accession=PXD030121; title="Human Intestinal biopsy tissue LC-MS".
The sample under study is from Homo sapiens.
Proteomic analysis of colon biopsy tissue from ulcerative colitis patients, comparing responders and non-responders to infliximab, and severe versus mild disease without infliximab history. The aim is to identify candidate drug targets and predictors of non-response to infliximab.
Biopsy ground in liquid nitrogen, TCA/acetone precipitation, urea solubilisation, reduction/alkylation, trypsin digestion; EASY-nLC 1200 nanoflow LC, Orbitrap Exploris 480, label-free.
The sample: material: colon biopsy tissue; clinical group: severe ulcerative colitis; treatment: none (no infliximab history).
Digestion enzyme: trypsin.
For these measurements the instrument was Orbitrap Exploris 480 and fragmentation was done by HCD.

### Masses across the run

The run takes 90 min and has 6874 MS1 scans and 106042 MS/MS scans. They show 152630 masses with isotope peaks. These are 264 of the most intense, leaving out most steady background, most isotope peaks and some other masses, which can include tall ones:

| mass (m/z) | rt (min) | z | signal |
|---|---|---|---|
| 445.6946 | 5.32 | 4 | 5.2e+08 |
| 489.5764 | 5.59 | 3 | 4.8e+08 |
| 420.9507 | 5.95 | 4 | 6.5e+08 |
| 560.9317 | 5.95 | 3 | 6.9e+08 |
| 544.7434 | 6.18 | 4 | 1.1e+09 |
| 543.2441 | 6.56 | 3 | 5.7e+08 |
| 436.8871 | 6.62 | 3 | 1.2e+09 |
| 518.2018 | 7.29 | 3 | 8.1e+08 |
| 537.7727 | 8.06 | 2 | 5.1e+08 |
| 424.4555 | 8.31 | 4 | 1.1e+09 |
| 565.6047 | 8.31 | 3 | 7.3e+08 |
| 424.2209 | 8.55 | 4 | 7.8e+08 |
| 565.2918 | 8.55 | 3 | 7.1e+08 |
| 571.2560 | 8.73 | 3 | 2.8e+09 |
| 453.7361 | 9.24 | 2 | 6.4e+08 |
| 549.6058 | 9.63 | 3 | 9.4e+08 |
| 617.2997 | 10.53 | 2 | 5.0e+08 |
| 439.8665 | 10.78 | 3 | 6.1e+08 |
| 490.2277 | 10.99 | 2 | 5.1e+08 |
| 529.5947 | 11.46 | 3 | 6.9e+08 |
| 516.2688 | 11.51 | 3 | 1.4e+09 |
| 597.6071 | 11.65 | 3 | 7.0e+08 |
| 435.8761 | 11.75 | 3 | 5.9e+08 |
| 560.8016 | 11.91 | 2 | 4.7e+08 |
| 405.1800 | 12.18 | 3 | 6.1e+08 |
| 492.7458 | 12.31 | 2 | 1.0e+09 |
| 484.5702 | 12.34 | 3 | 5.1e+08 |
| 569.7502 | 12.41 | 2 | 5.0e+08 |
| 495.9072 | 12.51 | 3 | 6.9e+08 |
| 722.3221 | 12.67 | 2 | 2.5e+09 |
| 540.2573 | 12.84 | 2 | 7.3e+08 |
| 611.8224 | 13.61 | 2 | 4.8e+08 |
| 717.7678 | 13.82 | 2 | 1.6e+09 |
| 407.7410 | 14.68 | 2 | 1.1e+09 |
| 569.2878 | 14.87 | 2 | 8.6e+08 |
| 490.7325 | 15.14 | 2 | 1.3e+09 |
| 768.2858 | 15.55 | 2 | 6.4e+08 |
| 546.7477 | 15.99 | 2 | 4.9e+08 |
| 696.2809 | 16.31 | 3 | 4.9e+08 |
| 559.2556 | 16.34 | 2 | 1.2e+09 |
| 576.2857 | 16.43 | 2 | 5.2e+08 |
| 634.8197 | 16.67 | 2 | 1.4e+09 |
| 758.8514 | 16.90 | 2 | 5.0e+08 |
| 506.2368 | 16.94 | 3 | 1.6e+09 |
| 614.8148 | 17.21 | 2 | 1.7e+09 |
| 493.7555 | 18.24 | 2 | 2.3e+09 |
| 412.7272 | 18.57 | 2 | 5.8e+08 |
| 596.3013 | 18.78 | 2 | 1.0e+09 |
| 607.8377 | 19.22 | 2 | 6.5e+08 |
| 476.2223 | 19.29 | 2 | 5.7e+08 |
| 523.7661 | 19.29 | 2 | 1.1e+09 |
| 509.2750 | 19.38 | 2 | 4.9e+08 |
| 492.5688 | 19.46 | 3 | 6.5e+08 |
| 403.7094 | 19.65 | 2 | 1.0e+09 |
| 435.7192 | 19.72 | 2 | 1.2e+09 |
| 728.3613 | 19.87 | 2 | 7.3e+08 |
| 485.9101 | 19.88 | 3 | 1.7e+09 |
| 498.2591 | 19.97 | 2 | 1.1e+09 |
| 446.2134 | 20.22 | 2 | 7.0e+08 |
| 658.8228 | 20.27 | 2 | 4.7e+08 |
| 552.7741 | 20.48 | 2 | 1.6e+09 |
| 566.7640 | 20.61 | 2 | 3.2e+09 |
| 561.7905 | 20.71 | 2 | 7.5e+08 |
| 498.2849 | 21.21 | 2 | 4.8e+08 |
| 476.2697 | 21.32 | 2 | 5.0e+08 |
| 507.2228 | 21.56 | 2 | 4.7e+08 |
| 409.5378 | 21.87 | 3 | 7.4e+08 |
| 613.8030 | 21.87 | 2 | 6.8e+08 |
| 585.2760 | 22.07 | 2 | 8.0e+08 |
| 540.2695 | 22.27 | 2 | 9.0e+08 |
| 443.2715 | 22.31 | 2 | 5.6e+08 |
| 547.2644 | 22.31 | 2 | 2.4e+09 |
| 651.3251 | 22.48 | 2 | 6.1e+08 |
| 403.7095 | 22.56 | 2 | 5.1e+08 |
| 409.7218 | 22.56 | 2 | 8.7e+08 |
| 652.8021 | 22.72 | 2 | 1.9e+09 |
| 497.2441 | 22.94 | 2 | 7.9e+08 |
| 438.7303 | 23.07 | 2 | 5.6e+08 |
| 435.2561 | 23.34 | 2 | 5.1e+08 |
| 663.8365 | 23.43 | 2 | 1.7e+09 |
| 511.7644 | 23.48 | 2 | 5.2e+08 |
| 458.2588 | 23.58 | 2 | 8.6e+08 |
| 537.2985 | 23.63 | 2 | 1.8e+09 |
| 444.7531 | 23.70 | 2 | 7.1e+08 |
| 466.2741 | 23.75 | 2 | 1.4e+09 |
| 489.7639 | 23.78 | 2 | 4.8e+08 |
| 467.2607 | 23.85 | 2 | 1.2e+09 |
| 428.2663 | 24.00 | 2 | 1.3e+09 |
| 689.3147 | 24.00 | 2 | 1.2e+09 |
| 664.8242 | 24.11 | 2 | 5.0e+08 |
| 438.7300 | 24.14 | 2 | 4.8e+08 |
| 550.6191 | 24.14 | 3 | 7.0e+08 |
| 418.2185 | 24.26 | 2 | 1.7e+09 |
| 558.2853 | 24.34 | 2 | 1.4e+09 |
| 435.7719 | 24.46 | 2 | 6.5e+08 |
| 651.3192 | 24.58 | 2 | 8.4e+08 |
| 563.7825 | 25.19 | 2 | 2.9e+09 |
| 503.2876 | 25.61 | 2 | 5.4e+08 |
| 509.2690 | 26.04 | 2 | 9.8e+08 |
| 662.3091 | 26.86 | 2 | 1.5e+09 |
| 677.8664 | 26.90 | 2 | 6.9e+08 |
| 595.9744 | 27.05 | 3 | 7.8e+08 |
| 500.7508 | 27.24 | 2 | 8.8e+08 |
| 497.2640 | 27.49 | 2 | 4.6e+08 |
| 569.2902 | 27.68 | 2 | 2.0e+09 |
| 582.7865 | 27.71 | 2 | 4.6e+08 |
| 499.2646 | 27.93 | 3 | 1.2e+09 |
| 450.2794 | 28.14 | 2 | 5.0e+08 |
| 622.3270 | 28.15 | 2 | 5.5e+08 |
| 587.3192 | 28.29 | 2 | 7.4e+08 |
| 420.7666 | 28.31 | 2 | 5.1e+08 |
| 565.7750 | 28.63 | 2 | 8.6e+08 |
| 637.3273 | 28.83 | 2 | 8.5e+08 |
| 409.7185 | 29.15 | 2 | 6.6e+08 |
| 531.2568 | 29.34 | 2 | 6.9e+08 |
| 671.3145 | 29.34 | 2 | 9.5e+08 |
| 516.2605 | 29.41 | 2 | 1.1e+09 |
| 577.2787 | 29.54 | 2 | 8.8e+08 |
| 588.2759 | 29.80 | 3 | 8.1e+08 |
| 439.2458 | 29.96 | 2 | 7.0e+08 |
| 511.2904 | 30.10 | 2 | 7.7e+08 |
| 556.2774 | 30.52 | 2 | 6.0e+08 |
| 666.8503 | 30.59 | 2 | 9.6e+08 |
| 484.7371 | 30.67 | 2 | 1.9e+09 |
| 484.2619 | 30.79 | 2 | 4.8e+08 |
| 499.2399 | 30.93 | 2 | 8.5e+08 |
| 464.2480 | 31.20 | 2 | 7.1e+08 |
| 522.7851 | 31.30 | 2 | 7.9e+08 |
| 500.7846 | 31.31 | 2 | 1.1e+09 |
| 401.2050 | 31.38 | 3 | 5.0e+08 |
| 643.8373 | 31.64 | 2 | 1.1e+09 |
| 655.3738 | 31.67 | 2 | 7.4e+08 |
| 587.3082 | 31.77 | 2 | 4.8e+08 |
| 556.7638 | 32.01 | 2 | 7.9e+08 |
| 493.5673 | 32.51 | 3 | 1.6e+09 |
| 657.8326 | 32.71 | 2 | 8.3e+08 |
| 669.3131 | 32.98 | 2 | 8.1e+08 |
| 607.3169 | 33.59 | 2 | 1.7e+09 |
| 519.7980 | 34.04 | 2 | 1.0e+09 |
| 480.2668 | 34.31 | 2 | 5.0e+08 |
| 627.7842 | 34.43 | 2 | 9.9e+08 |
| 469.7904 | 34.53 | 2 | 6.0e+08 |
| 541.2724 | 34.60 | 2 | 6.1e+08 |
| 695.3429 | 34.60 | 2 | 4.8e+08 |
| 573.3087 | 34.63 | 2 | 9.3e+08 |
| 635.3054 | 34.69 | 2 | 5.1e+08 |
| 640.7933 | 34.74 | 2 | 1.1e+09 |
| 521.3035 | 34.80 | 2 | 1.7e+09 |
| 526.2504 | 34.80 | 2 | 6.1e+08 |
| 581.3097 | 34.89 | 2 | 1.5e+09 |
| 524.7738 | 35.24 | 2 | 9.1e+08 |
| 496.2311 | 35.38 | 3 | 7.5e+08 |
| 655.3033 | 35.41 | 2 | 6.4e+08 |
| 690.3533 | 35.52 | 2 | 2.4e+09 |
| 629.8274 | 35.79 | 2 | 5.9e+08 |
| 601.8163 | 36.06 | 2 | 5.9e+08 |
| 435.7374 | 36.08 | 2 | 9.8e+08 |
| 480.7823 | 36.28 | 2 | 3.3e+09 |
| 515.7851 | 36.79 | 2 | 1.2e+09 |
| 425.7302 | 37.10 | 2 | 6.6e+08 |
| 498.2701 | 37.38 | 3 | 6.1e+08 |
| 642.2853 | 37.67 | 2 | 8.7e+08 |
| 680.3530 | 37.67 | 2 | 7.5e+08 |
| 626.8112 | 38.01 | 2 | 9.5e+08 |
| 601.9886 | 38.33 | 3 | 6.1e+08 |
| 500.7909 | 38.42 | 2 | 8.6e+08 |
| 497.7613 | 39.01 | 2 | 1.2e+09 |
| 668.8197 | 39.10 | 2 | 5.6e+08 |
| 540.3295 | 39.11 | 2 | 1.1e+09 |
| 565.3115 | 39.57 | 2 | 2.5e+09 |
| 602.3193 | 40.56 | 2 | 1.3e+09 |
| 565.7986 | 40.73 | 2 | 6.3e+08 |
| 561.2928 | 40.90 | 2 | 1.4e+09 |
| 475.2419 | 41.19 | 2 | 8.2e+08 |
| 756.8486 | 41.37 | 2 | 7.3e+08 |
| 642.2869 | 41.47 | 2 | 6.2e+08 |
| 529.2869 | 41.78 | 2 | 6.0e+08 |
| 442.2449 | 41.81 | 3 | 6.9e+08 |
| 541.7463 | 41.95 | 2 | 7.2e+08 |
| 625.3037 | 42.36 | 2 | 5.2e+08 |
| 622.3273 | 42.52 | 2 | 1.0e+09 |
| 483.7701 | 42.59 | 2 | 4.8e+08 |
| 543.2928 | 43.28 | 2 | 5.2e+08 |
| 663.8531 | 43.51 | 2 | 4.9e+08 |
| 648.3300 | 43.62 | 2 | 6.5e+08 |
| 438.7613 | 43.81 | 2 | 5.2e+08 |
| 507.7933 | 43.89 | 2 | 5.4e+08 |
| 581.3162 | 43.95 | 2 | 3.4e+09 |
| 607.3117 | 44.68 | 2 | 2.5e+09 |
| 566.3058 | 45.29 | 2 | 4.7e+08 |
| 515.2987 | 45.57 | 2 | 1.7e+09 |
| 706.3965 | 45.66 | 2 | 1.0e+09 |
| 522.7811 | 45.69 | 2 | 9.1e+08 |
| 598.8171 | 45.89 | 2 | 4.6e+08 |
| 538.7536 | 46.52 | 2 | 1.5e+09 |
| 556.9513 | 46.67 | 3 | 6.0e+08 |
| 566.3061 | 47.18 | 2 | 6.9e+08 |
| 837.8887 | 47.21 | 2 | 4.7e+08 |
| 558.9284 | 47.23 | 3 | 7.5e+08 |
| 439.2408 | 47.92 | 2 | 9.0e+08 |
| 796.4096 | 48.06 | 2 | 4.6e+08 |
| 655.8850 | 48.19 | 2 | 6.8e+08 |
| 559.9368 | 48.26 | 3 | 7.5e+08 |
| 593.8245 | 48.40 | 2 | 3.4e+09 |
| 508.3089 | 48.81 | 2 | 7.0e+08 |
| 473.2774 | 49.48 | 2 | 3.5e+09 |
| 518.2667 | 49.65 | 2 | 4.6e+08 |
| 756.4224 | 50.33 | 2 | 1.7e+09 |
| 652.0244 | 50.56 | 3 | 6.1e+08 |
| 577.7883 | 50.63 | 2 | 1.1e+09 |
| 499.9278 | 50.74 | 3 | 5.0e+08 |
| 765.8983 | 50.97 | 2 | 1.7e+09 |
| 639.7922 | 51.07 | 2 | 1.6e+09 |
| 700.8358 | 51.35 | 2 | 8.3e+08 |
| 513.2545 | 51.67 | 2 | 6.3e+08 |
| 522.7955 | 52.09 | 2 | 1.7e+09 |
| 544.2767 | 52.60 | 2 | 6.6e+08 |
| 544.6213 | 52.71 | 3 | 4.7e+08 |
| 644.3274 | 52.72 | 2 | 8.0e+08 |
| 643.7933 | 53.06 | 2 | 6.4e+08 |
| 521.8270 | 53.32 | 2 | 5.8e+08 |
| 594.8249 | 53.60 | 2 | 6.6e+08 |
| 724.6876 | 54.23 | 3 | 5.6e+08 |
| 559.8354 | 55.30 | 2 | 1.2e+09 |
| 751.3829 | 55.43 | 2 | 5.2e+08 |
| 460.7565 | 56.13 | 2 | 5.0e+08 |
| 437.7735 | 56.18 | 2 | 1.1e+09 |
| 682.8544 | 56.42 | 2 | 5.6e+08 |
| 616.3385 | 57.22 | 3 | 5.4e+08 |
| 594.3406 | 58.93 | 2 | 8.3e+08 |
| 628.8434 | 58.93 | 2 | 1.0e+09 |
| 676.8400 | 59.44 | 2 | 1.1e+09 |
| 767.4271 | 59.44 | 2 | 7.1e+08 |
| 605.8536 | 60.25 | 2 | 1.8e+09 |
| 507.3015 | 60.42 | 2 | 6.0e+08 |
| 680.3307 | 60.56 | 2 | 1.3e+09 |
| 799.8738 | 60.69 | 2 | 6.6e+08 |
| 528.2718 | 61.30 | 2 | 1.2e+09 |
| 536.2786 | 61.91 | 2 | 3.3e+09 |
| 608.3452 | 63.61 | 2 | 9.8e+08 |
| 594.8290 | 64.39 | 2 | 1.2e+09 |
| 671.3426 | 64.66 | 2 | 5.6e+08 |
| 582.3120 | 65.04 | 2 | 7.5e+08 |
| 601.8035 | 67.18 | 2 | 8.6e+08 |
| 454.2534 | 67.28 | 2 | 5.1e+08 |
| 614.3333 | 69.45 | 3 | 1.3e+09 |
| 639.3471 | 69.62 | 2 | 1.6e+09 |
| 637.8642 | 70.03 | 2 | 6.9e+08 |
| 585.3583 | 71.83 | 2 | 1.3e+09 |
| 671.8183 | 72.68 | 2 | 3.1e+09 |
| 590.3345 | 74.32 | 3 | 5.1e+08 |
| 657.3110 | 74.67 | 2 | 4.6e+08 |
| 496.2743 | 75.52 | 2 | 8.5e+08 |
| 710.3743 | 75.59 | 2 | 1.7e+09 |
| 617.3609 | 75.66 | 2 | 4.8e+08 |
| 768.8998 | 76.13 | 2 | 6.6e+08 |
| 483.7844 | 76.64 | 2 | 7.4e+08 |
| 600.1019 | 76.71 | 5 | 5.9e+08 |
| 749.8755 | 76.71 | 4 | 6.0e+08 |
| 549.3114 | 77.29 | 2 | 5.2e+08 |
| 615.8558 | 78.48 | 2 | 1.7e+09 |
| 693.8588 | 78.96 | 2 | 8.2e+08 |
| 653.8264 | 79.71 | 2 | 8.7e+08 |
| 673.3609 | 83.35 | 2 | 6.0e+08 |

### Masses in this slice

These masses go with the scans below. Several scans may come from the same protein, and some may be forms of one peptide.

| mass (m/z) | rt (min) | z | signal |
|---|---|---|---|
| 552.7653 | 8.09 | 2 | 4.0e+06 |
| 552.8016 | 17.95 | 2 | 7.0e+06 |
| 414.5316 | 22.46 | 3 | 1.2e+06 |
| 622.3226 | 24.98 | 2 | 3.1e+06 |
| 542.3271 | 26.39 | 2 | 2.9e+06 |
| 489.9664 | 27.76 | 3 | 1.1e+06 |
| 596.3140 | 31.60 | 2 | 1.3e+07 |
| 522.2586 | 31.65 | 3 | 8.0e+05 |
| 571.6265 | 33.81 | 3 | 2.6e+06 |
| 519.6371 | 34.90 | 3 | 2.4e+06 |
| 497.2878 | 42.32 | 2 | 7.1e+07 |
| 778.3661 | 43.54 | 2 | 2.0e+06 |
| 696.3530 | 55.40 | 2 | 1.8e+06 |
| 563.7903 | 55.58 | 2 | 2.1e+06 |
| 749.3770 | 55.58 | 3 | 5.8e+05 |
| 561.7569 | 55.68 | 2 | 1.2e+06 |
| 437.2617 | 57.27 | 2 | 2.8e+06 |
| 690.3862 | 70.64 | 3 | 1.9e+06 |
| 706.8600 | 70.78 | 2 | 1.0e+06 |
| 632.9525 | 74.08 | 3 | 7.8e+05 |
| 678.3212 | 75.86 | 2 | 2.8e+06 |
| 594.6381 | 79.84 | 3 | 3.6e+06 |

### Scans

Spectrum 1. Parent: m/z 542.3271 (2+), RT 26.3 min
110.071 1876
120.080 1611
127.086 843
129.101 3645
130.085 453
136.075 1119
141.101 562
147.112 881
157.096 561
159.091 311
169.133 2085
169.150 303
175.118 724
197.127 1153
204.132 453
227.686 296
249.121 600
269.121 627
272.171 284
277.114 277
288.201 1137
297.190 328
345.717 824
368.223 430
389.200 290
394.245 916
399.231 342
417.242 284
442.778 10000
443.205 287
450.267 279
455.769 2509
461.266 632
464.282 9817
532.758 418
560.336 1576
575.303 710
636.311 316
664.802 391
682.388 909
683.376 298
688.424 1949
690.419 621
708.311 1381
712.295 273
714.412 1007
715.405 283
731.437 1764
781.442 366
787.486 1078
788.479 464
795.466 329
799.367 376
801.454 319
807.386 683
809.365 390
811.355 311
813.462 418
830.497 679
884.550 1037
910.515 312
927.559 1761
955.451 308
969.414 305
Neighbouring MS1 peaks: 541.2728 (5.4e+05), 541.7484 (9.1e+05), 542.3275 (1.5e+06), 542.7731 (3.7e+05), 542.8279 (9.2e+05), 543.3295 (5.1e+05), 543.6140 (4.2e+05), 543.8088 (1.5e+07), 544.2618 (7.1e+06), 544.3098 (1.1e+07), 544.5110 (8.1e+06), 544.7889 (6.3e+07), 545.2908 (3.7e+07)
Explained peaks:
mz,ion
147.112,y1 +K
461.266,y4 +TNV
560.336,y5 +V
731.437,y6 +K[+43.0058]
830.497,y7 +V
927.559,y8 +P
464.282,y8^2+
157.096,b2 +GV
130.085,y1-NH3
714.412,y6-NH3
455.769,y8-NH3^2+
129.101,a2
682.388,PVK[+43.0058]VTN internal
ID: GVPVK[+43.0058]VTNVK
Match probability: 90%

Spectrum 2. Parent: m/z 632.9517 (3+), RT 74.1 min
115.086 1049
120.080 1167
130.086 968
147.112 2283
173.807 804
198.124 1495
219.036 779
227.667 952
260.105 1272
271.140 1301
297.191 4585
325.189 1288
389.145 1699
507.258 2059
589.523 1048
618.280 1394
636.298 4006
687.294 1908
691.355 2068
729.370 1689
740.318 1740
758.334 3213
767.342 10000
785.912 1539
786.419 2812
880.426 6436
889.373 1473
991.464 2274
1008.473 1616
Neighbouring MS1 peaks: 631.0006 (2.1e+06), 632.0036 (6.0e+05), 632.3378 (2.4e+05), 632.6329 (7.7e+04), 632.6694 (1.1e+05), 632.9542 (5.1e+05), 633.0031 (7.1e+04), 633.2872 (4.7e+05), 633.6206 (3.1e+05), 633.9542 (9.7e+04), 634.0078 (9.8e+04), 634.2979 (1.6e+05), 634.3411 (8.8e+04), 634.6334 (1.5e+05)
Explained peaks:
mz,ion
147.112,y1 +K
507.258,y4 +QMT
636.298,y5 +E
767.342,y6 +M
880.426,y7 +I
1008.473,y8 +Q
271.140,b3 +AAQ
687.294,b7
758.334,b8 +A
889.373,b9 +M
130.086,y1-NH3
991.464,y8-NH3
740.318,b8-H2O
115.086,a2
260.105,MQ internal
ID: AAQTAEDAMQIMEQMTK
Match probability: 99%

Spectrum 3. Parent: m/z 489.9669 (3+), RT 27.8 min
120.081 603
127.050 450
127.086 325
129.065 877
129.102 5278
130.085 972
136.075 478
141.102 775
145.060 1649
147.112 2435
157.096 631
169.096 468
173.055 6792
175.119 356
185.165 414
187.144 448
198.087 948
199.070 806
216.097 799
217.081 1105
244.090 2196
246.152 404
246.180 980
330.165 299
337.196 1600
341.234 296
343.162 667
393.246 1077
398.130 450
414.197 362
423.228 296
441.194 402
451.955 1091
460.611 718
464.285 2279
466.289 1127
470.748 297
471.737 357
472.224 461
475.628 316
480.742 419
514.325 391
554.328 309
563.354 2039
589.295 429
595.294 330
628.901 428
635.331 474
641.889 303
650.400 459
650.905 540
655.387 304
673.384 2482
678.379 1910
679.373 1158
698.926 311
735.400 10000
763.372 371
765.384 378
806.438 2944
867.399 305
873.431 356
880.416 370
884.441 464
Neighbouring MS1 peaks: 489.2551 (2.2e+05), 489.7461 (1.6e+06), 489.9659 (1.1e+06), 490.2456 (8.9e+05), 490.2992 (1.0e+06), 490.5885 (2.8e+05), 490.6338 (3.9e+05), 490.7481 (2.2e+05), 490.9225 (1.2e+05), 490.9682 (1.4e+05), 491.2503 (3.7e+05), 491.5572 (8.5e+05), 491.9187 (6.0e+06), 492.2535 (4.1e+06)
Explained peaks:
mz,ion
147.112,y1 +K
673.384,y7
337.196,y7^2+
514.325,y10^2+ +ILK
650.400,y12^2+ +TK[+43.0058]
698.926,y13^2+ +P
169.096,b2 +AP
554.328,b5 +TK[+43.0058]I
129.102,y1-H2O
130.085,y1-NH3
641.889,y12-NH3^2+
423.228,b4-H2O
466.289,b9-H2O^2+
141.102,a2
650.905,y12^2+ 13C
ID: APTK[+43.0058]ILKPGSTALK
Match probability: 35%

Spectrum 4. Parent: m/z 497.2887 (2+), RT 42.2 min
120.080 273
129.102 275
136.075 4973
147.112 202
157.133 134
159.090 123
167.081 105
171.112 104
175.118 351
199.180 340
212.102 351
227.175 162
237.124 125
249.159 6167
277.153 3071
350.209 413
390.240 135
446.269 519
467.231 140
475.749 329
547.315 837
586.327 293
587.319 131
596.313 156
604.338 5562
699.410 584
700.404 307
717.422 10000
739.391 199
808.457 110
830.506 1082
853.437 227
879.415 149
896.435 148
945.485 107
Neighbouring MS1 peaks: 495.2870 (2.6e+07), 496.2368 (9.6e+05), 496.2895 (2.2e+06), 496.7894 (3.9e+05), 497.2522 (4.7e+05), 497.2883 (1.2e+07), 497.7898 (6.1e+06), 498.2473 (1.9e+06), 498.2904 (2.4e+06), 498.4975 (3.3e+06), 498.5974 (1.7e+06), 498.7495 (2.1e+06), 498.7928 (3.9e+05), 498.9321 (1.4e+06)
Explained peaks:
mz,ion
175.118,y1 +R
446.269,y4 +SLA
547.315,y5 +T
604.338,y6 +G
717.422,y7 +L
830.506,y8 +L
277.153,b2 +YL
390.240,b3 +L
586.327,y6-H2O
699.410,y7-H2O
350.209,y7-H2O^2+
249.159,a2
171.112,LG internal
199.180,LL-CO internal
227.175,LL internal
136.075,immonium Y
ID: YLLGTSLAR
Match probability: 99%

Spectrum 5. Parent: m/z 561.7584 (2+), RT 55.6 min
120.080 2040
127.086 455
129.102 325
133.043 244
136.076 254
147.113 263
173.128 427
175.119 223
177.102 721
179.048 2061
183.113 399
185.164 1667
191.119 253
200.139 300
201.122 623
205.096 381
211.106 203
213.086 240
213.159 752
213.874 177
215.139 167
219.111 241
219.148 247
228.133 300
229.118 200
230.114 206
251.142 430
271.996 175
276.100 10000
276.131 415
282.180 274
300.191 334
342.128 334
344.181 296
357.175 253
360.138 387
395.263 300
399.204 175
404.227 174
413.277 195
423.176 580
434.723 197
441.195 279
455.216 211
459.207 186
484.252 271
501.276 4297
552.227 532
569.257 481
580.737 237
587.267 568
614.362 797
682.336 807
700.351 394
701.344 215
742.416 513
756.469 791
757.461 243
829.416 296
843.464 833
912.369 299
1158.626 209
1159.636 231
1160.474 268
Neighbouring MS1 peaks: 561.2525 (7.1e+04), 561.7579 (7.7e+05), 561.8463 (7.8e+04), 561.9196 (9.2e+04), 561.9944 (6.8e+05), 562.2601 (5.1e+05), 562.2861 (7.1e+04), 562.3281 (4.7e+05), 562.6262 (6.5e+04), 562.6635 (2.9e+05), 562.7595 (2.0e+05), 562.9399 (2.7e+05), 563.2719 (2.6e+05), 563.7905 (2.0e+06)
Explained peaks:
mz,ion
179.048,y1 +C[+57.0215]
276.100,y2 +P
228.133,b2 +QV
357.175,b3 +E
587.267,b5 +TE
700.351,b6 +L
211.106,b2-NH3
441.195,b4-NH3
569.257,b5-H2O
682.336,b6-H2O
829.416,b7-H2O
200.139,a2
201.122,VE-CO internal
229.118,VE internal
342.128,ETE-H2O internal
344.181,TEL internal
360.138,ETE internal
459.207,VETE internal
120.080,immonium F
133.043,immonium C(cam)
ID: QVETELFPC[+57.0215]
Match probability: 99%

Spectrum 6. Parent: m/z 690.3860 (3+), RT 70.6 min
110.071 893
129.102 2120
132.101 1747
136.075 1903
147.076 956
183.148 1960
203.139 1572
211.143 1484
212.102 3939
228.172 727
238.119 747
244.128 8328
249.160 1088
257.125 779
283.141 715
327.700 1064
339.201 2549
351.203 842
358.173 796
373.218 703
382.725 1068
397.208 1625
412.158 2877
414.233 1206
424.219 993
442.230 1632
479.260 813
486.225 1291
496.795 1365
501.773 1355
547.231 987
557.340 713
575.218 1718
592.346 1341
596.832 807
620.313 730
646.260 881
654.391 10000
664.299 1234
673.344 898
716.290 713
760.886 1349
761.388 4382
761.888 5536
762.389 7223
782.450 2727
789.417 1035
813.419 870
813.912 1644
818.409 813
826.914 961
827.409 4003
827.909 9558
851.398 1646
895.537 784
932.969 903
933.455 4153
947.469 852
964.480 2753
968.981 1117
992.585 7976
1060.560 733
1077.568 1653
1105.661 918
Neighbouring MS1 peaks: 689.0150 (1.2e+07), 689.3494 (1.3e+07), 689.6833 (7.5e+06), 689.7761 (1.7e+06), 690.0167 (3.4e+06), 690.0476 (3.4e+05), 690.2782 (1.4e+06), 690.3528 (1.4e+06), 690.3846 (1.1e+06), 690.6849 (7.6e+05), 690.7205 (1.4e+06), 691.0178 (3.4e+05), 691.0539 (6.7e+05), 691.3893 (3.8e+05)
Explained peaks:
mz,ion
373.218,y3 +TPR
557.340,y5 +AL
654.391,y6 +P
327.700,y6^2+
782.450,y7 +Q
895.537,y8 +I
992.585,y9 +P
496.795,y9^2+
1105.661,y10 +L
257.125,b3 +AGQ
358.173,b4 +T
486.225,b5 +Q
851.398,b9
964.480,b10 +I
1077.568,b11 +L
382.725,y7-H2O^2+
947.469,b10-NH3
339.201,PIQ internal
479.260,PNPGI internal
592.346,PNPGIL internal
ID: AGQTQPNPGILPIQPALTPR
Match probability: 99%

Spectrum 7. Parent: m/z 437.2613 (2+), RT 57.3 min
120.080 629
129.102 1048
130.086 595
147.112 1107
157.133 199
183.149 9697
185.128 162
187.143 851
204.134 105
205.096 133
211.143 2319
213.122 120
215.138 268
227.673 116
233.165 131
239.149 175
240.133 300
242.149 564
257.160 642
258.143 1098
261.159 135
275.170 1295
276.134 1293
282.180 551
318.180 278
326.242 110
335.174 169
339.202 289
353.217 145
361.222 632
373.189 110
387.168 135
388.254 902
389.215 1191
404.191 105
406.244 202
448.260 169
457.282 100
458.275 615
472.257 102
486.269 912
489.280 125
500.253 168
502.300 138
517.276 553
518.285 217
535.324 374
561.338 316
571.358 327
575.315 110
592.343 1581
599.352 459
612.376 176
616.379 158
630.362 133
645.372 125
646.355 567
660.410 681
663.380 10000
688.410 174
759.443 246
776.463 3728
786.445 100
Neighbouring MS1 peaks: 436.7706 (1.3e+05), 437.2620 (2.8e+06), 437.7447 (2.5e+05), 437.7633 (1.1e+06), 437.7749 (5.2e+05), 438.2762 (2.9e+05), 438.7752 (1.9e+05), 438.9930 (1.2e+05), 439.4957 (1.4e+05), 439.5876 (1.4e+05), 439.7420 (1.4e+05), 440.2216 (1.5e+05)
Explained peaks:
mz,ion
147.112,y1 +K
275.170,y2 +Q
388.254,y3 +L
535.324,y4 +F
592.343,y5 +G
663.380,y6 +A
776.463,y7 +I
211.143,b2 +PI
282.180,b3 +A
339.202,b4 +G
486.269,b5 +F
599.352,b6 +L
129.102,y1-H2O
130.086,y1-NH3
257.160,y2-H2O
258.143,y2-NH3
575.315,y5-NH3
646.355,y6-NH3
759.443,y7-NH3
183.149,a2
458.275,a5
571.358,a6
157.133,IA-CO internal
185.128,IA internal
205.096,GF internal
233.165,FL-CO internal
242.149,LQ internal
261.159,FL internal
276.134,AGF internal
318.180,GFL internal
389.215,FLQ internal
120.080,immonium F
ID: PIAGFLQK
Match probability: 99%

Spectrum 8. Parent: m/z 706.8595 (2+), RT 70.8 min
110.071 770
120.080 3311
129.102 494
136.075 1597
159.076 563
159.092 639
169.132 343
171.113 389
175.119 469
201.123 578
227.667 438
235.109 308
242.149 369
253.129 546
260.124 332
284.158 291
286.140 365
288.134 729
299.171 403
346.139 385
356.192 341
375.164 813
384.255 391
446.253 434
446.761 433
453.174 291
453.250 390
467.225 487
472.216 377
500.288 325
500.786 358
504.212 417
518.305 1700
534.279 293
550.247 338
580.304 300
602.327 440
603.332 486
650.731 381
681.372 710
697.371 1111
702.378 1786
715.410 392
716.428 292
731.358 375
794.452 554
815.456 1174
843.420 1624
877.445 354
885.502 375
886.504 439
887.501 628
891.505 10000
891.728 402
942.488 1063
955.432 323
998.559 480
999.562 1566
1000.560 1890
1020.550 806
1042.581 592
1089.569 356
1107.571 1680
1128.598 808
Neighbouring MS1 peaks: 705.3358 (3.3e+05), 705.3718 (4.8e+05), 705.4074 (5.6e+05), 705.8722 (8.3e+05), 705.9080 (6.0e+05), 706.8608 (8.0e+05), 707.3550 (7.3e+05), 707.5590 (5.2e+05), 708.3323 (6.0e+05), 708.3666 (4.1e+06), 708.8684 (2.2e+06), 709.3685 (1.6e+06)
Explained peaks:
mz,ion
175.119,y1 +R
518.305,y4 +PVF
681.372,y5 +Y
794.452,y6 +L
891.505,y7 +P
446.253,y7^2+
1020.550,y8 +E
1107.571,y9 +S
159.076,b2 +AS
1089.569,y9-H2O
288.134,b3-H2O
375.164,b4-H2O
504.212,b5-H2O
235.109,SF internal
120.080,immonium F
136.075,immonium Y
ID: ASFSEPLYPVFR
Match probability: 99%

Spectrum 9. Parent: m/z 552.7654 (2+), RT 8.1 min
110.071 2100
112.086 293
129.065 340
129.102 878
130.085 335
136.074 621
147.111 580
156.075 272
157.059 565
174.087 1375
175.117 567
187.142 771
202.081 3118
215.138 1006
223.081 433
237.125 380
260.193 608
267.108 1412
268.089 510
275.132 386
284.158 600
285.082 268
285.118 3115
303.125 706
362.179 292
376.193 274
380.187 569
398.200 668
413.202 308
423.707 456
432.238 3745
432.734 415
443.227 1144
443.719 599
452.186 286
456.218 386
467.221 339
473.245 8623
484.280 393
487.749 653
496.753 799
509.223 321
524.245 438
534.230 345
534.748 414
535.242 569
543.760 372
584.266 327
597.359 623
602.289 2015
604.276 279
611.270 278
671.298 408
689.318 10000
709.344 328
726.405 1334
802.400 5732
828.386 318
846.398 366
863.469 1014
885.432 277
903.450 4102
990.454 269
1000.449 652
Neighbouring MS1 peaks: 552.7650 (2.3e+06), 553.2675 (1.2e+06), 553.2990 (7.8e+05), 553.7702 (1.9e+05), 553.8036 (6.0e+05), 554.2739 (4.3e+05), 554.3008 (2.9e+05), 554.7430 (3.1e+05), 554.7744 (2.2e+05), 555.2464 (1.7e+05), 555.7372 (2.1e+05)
Explained peaks:
mz,ion
175.117,y1 +R
802.400,y8
903.450,y9 +T
487.749,y10^2+ +A
202.081,b2 +[+43.0058]-SA
303.125,b3 +T
602.289,b6 +TTP
689.318,b7 +S
885.432,y9-H2O
443.227,y9-H2O^2+
443.719,y9-NH3^2+
285.118,b3-H2O
584.266,b6-H2O
671.298,b7-H2O
174.087,a2
275.132,a3
543.760,p-H2O^2+
112.086,immonium R-NH3
ID: [+43.0058]-SATTTPSGSPR
Match probability: 70%

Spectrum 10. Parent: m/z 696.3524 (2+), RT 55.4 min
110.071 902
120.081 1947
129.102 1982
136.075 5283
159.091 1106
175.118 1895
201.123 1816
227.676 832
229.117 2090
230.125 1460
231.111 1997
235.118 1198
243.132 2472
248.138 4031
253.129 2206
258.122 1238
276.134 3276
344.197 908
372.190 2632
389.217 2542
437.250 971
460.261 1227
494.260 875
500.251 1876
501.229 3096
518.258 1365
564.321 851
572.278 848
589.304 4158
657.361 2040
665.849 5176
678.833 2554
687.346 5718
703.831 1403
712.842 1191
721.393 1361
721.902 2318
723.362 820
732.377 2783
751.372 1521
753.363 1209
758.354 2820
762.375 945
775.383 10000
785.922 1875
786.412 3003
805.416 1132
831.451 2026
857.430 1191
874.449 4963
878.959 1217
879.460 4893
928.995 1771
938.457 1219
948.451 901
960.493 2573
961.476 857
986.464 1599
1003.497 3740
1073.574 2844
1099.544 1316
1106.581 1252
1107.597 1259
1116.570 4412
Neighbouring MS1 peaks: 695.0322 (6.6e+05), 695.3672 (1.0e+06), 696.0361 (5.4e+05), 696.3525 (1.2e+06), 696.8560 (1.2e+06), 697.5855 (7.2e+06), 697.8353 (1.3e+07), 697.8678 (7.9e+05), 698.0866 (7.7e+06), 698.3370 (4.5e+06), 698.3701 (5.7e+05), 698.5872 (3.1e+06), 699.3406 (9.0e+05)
Explained peaks:
mz,ion
175.118,y1 +R
460.261,y3 +K[+43.0058]N
589.304,y4 +E
775.383,y5 +W
874.449,y6 +V
1003.497,y7 +E
1116.570,y8 +L
276.134,b2 +QF
389.217,b3 +L
518.258,b4 +E
572.278,y4-NH3
758.354,y5-NH3
857.430,y6-NH3
986.464,y7-NH3
1099.544,y8-NH3
258.122,b2-H2O
372.190,b3-NH3
500.251,b4-H2O
501.229,b4-NH3
248.138,a2
687.346,p-H2O^2+
201.123,EV-CO internal
229.117,EV internal
243.132,LE internal
120.081,immonium F
159.091,immonium W
ID: QFLEVWEK[+43.0058]NR
Match probability: 90%

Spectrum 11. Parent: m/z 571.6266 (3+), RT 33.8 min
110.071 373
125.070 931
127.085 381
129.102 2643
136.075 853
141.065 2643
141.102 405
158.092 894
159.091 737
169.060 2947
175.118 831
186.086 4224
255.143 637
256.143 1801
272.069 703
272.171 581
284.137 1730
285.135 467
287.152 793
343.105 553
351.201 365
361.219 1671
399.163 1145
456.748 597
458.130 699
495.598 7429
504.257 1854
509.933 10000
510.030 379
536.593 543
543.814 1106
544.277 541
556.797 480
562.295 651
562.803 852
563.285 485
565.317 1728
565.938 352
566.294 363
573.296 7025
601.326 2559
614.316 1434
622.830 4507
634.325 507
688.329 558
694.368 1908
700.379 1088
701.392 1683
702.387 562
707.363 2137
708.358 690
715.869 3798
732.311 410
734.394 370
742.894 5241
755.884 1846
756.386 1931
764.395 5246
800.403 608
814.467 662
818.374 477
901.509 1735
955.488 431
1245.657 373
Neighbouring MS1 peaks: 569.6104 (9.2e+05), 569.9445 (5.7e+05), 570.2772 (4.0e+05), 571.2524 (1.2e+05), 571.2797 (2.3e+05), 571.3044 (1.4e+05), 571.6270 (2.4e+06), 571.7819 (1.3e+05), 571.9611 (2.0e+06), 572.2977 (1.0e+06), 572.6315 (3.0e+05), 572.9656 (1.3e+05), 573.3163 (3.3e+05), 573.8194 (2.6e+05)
Explained peaks:
mz,ion
175.118,y1 +R
361.219,y3 +SV
573.296,y5 +PD
287.152,y5^2+
701.392,y6 +K
351.201,y6^2+
814.467,y7 +L
901.509,y8 +S
565.317,y10^2+ +GK[+43.0058]
622.830,y11^2+ +D
715.869,y12^2+ +W
764.395,y13^2+ +P
509.933,y13^3+
186.086,b2 +AN
614.316,y11-NH3^2+
707.363,y12-NH3^2+
755.884,y13-NH3^2+
169.060,b2-NH3
158.092,a2
255.143,a3
256.143,PW-CO internal
284.137,PW internal
399.163,PWD internal
159.091,immonium W
756.386,y13-NH3^2+ 13C
ID: ANPWDGK[+43.0058]SLKPDSVR
Match probability: 85%

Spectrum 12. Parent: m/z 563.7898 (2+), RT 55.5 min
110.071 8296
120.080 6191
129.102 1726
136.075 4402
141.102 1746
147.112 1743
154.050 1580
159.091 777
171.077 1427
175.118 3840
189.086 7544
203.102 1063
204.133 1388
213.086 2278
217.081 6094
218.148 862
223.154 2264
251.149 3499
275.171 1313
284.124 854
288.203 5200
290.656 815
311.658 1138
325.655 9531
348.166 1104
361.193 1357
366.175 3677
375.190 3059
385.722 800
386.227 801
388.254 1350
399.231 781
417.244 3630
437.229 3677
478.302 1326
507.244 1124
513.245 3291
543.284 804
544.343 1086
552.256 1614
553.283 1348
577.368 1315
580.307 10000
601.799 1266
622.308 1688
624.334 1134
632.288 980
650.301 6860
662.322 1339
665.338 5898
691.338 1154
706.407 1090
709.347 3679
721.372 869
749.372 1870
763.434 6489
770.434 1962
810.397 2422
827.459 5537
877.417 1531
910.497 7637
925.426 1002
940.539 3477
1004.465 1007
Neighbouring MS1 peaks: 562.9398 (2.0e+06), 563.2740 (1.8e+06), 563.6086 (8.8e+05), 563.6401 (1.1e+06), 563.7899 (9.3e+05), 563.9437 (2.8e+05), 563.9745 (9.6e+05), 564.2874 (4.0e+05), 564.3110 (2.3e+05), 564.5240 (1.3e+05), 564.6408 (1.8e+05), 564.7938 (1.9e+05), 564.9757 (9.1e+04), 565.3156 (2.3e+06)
Explained peaks:
mz,ion
147.112,y1 +K
218.148,y2 +A
478.302,y4 +FL
577.368,y5 +V
706.407,y6 +E
763.434,y7 +G
910.497,y8 +F
217.081,b2 +SE
129.102,y1-H2O
189.086,a2
120.080,immonium F
ID: SEFGEVFLAK
Match probability: 99%
Probable second peptide in the scan: HIFDHVIGPEGVLAGK (3+, m/z 563.64): y2 204.133, b2 251.149, y3 275.171, y4 388.254, b4 513.245, y6 544.343, b5 650.301, b6 749.372, y8 770.434, y9 827.459, y10 940.539

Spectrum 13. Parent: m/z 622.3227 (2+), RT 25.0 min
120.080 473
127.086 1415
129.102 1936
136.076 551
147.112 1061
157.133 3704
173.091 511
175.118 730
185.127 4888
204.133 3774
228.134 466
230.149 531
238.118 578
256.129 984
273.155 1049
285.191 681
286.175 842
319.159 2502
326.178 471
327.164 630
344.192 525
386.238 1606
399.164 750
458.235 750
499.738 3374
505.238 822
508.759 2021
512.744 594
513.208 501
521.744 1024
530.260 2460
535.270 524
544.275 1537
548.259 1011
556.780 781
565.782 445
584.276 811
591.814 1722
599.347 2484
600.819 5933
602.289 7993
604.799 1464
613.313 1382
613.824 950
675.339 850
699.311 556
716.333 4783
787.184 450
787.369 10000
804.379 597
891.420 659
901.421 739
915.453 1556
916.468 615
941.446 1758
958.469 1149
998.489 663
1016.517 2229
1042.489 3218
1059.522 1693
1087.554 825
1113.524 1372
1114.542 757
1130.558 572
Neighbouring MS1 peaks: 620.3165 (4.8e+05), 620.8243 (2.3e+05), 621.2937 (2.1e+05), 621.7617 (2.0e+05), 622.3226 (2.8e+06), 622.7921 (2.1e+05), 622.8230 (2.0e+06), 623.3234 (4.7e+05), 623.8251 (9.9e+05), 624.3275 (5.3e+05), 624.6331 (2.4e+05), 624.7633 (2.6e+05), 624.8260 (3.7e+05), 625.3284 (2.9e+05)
Explained peaks:
mz,ion
147.112,y1 +K
204.133,y2 +G
319.159,y3 +D
505.238,y4 +W
602.289,y5 +P
716.333,y6 +N
787.369,y7 +A
958.469,y8 +K[+43.0058]
1059.522,y9 +T
530.260,y9^2+
1130.558,y10 +A
565.782,y10^2+
185.127,b2 +IA
286.175,b3 +T
129.102,y1-H2O
584.276,y5-H2O
699.311,y6-NH3
941.446,y8-NH3
1042.489,y9-NH3
521.744,y9-NH3^2+
1113.524,y10-NH3
556.780,y10-H2O^2+
157.133,a2
613.313,p-H2O^2+
173.091,AT internal
273.155,TK[+43.0058] internal
326.178,ATK[+43.0058]-H2O internal
344.192,ATK[+43.0058] internal
399.164,PWD internal
458.235,TK[+43.0058]AN internal
513.208,NPWD internal
ID: IATK[+43.0058]ANPWDGK
Match probability: 90%

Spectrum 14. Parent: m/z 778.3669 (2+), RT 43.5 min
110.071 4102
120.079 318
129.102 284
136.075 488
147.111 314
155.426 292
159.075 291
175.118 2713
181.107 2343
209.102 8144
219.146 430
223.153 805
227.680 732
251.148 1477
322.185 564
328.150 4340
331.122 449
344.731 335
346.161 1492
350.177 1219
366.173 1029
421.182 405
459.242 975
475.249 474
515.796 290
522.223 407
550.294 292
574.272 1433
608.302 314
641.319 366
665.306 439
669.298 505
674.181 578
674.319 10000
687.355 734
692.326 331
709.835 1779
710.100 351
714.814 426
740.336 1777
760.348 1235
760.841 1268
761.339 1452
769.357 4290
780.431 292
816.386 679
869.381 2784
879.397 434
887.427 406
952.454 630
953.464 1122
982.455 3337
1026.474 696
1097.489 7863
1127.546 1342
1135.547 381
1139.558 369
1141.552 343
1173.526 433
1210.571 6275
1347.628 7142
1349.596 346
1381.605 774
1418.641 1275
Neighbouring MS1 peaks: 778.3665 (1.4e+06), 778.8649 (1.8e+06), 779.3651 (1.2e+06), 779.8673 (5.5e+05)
Explained peaks:
mz,ion
175.118,y1 +R
421.182,y3 +MD
669.298,y5 +FT
740.336,y6 +A
869.381,y7 +E
982.455,y8 +I
1097.489,y9 +D
1210.571,y10 +L
1347.628,y11 +H
674.319,y11^2+
709.835,y12^2+ +A
209.102,b2 +HA
346.161,b3 +H
459.242,b4 +L
574.272,b5 +D
687.355,b6 +I
887.427,b8 +EA
1135.547,b10 +FT
1381.605,b12 +MD
665.306,y11-H2O^2+
328.150,b3-H2O
181.107,a2
769.357,p-H2O^2+
223.153,HL-CO internal
251.148,HL internal
322.185,AHL internal
366.173,HLD internal
110.071,immonium H
120.079,immonium F
ID: HAHLDIEAFTMDR
Match probability: 99%

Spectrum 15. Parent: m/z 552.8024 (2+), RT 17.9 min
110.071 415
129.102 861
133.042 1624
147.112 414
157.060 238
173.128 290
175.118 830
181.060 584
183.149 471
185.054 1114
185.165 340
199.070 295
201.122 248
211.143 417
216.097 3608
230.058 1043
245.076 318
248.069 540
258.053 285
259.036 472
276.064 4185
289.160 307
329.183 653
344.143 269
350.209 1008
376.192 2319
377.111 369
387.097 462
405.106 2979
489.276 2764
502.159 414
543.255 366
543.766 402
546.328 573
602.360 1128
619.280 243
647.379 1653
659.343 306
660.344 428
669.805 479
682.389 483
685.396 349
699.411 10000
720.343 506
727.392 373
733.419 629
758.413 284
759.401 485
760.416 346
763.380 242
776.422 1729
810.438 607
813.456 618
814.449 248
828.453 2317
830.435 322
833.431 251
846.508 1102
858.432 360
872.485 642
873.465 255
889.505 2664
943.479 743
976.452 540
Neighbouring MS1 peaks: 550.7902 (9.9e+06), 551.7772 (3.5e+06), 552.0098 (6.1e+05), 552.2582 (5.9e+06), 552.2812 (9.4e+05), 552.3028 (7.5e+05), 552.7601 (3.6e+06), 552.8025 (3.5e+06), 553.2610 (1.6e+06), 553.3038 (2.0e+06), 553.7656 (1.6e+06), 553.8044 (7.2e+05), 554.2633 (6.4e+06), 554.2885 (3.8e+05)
Explained peaks:
mz,ion
175.118,y1 +R
546.328,y4 +SLK[+43.0058]
647.379,y5 +T
776.422,y6 +E
889.505,y7 +L
216.097,b2 +SQ
329.183,b3 +L
758.413,y6-H2O
872.485,y7-NH3
199.070,b2-NH3
ID: SQLETSLK[+43.0058]R
Match probability: 85%

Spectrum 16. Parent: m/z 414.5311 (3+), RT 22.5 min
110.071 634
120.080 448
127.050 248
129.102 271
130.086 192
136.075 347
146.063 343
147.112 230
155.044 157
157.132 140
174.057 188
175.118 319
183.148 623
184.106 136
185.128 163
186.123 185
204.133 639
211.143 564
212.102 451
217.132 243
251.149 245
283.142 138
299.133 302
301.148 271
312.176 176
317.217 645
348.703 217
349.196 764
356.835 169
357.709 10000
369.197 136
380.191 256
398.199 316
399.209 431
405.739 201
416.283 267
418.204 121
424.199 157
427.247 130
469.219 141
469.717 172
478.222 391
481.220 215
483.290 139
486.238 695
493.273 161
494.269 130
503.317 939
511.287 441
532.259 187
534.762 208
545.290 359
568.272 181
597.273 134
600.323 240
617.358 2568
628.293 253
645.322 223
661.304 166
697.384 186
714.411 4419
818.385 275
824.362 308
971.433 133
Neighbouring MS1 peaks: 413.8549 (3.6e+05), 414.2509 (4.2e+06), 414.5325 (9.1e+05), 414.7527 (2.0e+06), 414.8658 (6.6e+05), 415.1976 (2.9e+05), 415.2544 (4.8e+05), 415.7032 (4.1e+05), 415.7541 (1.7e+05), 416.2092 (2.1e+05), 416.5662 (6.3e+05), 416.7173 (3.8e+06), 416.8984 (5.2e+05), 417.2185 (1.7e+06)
Explained peaks:
mz,ion
175.118,y1 +R
312.176,y2 +H
399.209,y3 +S
486.238,y4 +S
818.385,y7 +GFQ
478.222,y8^2+ +H
534.762,y9^2+ +I
174.057,b1 +[+42.0106]-M
424.199,b3 +IH
481.220,b4 +G
628.293,b5 +F
469.219,y4-NH3
597.273,y5-NH3
469.717,y8-NH3^2+
146.063,a1
110.071,immonium H
120.080,immonium F
ID: [+42.0106]-MIHGFQSSHR
Match probability: 90%
Probable second peptide in the scan: LPNSVLGK (2+, m/z 414.25): y1 147.112, y2 204.133, b2 211.143, y3 317.217, y4 416.283, y5 503.317, b5 511.287, y6 617.358, y7 714.411

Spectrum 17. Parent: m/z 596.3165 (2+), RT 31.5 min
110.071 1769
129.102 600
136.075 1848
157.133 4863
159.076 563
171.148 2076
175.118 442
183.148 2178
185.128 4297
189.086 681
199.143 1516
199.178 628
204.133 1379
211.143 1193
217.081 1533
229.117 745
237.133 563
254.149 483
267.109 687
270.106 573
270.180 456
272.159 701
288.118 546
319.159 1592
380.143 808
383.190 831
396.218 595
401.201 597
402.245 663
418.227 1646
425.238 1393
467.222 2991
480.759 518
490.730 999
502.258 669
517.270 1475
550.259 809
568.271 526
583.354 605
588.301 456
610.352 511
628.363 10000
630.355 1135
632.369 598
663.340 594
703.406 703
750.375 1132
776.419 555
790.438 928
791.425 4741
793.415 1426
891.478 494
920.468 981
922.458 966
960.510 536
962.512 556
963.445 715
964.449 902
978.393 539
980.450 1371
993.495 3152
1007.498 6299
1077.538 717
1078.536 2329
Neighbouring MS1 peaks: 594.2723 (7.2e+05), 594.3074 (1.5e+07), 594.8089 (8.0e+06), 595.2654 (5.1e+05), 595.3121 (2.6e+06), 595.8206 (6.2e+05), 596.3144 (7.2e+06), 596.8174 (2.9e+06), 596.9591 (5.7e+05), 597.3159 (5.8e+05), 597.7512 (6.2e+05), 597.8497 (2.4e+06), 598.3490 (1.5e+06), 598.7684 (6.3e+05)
Explained peaks:
mz,ion
204.133,y2 +GK
319.159,y3 +D
418.227,y4 +V
628.363,y6 +PI
791.425,y7 +Y
396.218,y7^2+
920.468,y8 +E
1007.498,y9 +S
1078.536,y10 +A
185.128,b2 +LA
272.159,b3 +S
401.201,b4 +E
129.102,y1-H2O
610.352,y6-H2O
254.149,b3-H2O
383.190,b4-H2O
157.133,a2
159.076,AS internal
183.148,PI-CO internal
189.086,SE-CO internal
211.143,PI internal
217.081,SE internal
270.106,ASE-H2O internal
288.118,ASE internal
380.143,SEY internal
425.238,PIVD internal
136.075,immonium Y
ID: LASEYPIVDGK
Match probability: 99%

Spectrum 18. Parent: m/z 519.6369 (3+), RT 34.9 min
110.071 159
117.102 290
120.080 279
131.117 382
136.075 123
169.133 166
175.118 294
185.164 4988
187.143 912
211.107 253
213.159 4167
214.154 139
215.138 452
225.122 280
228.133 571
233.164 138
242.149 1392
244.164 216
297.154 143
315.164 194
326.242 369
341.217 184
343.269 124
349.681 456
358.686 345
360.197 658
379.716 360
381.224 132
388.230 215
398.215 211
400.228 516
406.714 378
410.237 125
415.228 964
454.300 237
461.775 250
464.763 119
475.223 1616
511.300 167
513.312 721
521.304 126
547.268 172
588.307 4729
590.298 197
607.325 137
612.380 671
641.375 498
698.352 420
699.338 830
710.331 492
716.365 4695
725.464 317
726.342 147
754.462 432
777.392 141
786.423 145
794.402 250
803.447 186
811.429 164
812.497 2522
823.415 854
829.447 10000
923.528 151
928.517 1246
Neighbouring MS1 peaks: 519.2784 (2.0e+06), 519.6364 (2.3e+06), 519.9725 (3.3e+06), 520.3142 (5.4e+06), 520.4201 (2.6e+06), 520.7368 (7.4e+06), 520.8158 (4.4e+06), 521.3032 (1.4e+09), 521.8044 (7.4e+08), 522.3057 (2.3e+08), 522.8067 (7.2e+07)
Explained peaks:
mz,ion
244.164,y2 +PK
381.224,y3 +H
641.375,y5 +FL
754.462,y6 +I
242.149,b3 +IGA
607.325,b6 +HGK[+43.0058]
803.447,b8 +PV
590.298,b6-NH3
786.423,b8-NH3
214.154,a3
110.071,immonium H
120.080,immonium F
ID: IGAHGK[+43.0058]PVIFLHPK
Match probability: 25%

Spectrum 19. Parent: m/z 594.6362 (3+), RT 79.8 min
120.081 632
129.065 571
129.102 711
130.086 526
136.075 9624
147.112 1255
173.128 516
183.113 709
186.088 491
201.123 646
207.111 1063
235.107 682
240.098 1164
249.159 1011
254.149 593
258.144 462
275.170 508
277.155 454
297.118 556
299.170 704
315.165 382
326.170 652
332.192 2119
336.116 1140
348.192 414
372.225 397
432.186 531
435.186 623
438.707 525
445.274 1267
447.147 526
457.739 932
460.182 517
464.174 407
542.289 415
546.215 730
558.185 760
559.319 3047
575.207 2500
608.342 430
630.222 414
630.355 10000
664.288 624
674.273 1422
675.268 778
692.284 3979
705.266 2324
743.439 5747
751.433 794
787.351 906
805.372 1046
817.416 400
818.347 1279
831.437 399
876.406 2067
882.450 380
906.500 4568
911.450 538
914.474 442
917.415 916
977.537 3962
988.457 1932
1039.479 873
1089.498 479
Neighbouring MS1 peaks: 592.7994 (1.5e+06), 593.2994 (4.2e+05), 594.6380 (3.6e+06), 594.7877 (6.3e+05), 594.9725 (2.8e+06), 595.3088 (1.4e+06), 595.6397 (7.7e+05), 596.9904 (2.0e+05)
Explained peaks:
mz,ion
147.112,y1 +K
275.170,y2 +Q
332.192,y3 +G
445.274,y4 +I
559.319,y5 +N
630.355,y6 +A
743.439,y7 +L
372.225,y7^2+
906.500,y8 +Y
977.537,y9 +A
692.284,b6
805.372,b7 +I
876.406,b8 +A
1039.479,b9 +Y
129.102,y1-H2O
130.086,y1-NH3
258.144,y2-NH3
315.165,y3-NH3
542.289,y5-NH3
240.098,b2-H2O
297.118,b3-H2O
460.182,b4-H2O
575.207,b5-H2O
674.273,b6-H2O
675.268,b6-NH3
787.351,b7-H2O
664.288,a6
186.088,QG internal
207.111,AY-CO internal
235.107,AY internal
249.159,YL-CO internal
277.155,YL internal
299.170,LAN internal
336.116,GYD internal
348.192,IAY internal
435.186,GYDV internal
464.174,QGYD internal
136.075,immonium Y
ID: EQGYDVIAYLANIGQK
Match probability: 99%

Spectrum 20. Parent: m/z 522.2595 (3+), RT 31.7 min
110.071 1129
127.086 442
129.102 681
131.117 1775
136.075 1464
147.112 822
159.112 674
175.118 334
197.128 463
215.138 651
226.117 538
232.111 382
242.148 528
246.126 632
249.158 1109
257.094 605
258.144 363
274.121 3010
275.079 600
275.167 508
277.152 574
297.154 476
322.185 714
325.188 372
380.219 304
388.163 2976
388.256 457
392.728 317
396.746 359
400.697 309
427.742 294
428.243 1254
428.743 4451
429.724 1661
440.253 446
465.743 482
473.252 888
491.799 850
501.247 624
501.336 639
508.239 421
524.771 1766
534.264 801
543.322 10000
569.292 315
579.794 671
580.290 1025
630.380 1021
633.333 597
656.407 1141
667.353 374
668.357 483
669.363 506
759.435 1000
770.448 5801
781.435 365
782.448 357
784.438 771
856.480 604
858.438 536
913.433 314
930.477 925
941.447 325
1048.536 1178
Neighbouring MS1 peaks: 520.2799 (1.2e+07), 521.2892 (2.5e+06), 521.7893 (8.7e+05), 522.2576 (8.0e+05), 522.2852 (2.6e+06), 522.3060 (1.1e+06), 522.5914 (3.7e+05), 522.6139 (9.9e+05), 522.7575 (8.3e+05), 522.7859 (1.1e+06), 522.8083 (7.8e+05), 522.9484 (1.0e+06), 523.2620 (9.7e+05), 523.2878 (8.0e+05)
Explained peaks:
mz,ion
147.112,y1 +K
322.185,b3 +HAL
129.102,y1-H2O
110.071,immonium H
ID: HALDFIHHFNEGK
Match probability: 45%
Probable second peptide in the scan: LC[+57.0215]NIPLASR (2+, m/z 522.29): y1 175.118, b2 274.121, b3 388.163, b4 501.247, y5 543.322, y6 656.407, y7 770.448, y8 930.477

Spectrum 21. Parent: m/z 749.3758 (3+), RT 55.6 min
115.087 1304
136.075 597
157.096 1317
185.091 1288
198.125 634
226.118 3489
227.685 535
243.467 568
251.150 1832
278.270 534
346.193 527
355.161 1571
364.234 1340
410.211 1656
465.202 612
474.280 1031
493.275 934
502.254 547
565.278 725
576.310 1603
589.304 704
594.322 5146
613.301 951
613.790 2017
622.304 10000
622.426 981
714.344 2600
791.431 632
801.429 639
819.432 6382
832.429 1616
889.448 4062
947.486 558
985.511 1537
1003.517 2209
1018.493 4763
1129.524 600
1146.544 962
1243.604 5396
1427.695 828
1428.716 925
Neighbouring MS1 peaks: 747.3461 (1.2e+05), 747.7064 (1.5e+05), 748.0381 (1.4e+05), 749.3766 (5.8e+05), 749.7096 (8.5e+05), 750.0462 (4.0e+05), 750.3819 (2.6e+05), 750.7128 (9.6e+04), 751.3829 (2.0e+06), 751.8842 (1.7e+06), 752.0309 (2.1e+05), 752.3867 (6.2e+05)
Explained peaks:
mz,ion
474.280,y3 +IWR
589.304,y4 +D
832.429,y7 +GSV
889.448,y8 +G
1018.493,y9 +E
1146.544,y10 +Q
1243.604,y11 +P
622.304,y11^2+
1427.695,y13 +PS
714.344,y13^2+
251.150,b2 +LH
364.234,b3 +L
493.275,b4 +E
594.322,b5 +T
346.193,b6^2+ +P
819.432,b7 +Q
1003.517,b9 +PS
1129.524,y10-NH3
613.301,y11-H2O^2+
613.790,y11-NH3^2+
576.310,b5-H2O
801.429,b7-H2O
985.511,b9-H2O
157.096,PS-CO internal
185.091,PS internal
198.125,PQ-CO internal
226.118,PQ internal
355.161,PQE internal
ID: LHLETPQPSPQEGGSVDIWR
Match probability: 99%

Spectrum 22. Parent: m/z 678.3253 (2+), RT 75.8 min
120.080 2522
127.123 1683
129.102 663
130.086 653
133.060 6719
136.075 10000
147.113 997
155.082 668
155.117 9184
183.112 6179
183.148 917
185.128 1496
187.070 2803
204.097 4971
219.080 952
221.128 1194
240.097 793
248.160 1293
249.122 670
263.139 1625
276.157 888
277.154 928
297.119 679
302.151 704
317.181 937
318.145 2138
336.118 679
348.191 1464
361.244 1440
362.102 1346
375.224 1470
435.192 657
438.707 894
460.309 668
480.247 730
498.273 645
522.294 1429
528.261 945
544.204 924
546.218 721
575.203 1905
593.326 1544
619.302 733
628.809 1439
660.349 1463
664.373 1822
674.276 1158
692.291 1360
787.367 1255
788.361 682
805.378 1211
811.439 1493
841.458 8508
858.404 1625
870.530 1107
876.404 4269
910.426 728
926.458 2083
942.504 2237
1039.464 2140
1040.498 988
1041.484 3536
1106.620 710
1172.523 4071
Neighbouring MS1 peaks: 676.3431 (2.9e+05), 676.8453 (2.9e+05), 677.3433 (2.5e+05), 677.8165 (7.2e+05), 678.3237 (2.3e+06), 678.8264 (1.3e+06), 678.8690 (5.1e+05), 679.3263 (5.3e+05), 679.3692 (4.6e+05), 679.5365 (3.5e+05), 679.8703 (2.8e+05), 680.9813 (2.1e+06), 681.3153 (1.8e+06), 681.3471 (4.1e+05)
Compared with scan 19, this peptide measures about 426.25 Da lighter. The peaks in common include scan 19's b6, b7, b8 and b9. Shifted by that mass: that scan's y6 to 204.097 (y2 here), y7 to 317.181 (y3 here), y8 to 480.247 (y4 here).
Explained peaks:
mz,ion
133.060,y1 +N
204.097,y2 +A
317.181,y3 +L
480.247,y4 +Y
664.373,y6 +IA
692.291,b6
805.378,b7 +I
876.404,b8 +A
1039.464,b9 +Y
187.070,y2-NH3
240.097,b2-H2O
297.119,b3-H2O
575.203,b5-H2O
674.276,b6-H2O
787.367,b7-H2O
788.361,b7-NH3
858.404,b8-H2O
336.118,GYD internal
348.191,IAY internal
136.075,immonium Y
ID: EQGYDVIAYLAN
Match probability: 99%

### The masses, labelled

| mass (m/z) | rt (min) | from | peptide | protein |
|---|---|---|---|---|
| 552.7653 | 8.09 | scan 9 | [+43.0058]-SATTTPSGSPR (uncertain) | AAK1, if the peptide is right |
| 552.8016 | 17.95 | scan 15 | SQLETSLK[+43.0058]R | AKR7A2 (or a close relative) |
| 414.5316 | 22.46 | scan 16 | [+42.0106]-MIHGFQSSHR | TIPRL |
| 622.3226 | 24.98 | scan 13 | IATK[+43.0058]ANPWDGK | AKR7A2 |
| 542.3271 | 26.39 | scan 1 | GVPVK[+43.0058]VTNVK | ASS1 |
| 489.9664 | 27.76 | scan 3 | APTK[+43.0058]ILKPGSTALK (only a guess) | CLIP1, if the peptide is right |
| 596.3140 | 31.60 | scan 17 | LASEYPIVDGK | HMGCS2 |
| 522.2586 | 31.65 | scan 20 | HALDFIHHFNEGK (only a guess) | ASPA, if the peptide is right |
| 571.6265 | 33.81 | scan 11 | ANPWDGK[+43.0058]SLKPDSVR | AKR7A2 |
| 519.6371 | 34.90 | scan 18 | IGAHGK[+43.0058]PVIFLHPK (only a guess) | MCEE, if the peptide is right |
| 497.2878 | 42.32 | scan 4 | YLLGTSLAR | ASS1 |
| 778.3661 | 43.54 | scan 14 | HAHLDIEAFTMDR | ASS1 |
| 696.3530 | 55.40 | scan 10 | QFLEVWEK[+43.0058]NR | APEH |
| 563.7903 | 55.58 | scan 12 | SEFGEVFLAK | PTK7 |
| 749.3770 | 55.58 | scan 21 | LHLETPQPSPQEGGSVDIWR | CDC42EP2 |
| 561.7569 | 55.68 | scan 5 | QVETELFPC[+57.0215] | AKR7A2 (or a close relative) |
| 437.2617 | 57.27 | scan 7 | PIAGFLQK | MCEE |
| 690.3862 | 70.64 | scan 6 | AGQTQPNPGILPIQPALTPR | AAK1 |
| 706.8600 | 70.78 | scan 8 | ASFSEPLYPVFR | BTN3A3 |
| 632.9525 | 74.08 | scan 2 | AAQTAEDAMQIMEQMTK | CLIP1 |
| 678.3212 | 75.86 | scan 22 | EQGYDVIAYLAN | ASS1 |
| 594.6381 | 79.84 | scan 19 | EQGYDVIAYLANIGQK | ASS1 |

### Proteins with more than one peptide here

- Scans 1, 4, 14, 19 and 22: 5 peptides of Argininosuccinate synthase (ASS1, P00966). These scans cover residues 26-41, 87-95, 230-239 and 292-304 of its 412 residues.
- Scans 5, 11, 13 and 15: 4 peptides of Aflatoxin B1 aldehyde reductase member 2 (AKR7A2, O43488). These scans cover residues 102-129 and 206-214 of its 359 residues. 2 of the peptides could also come from a close relative.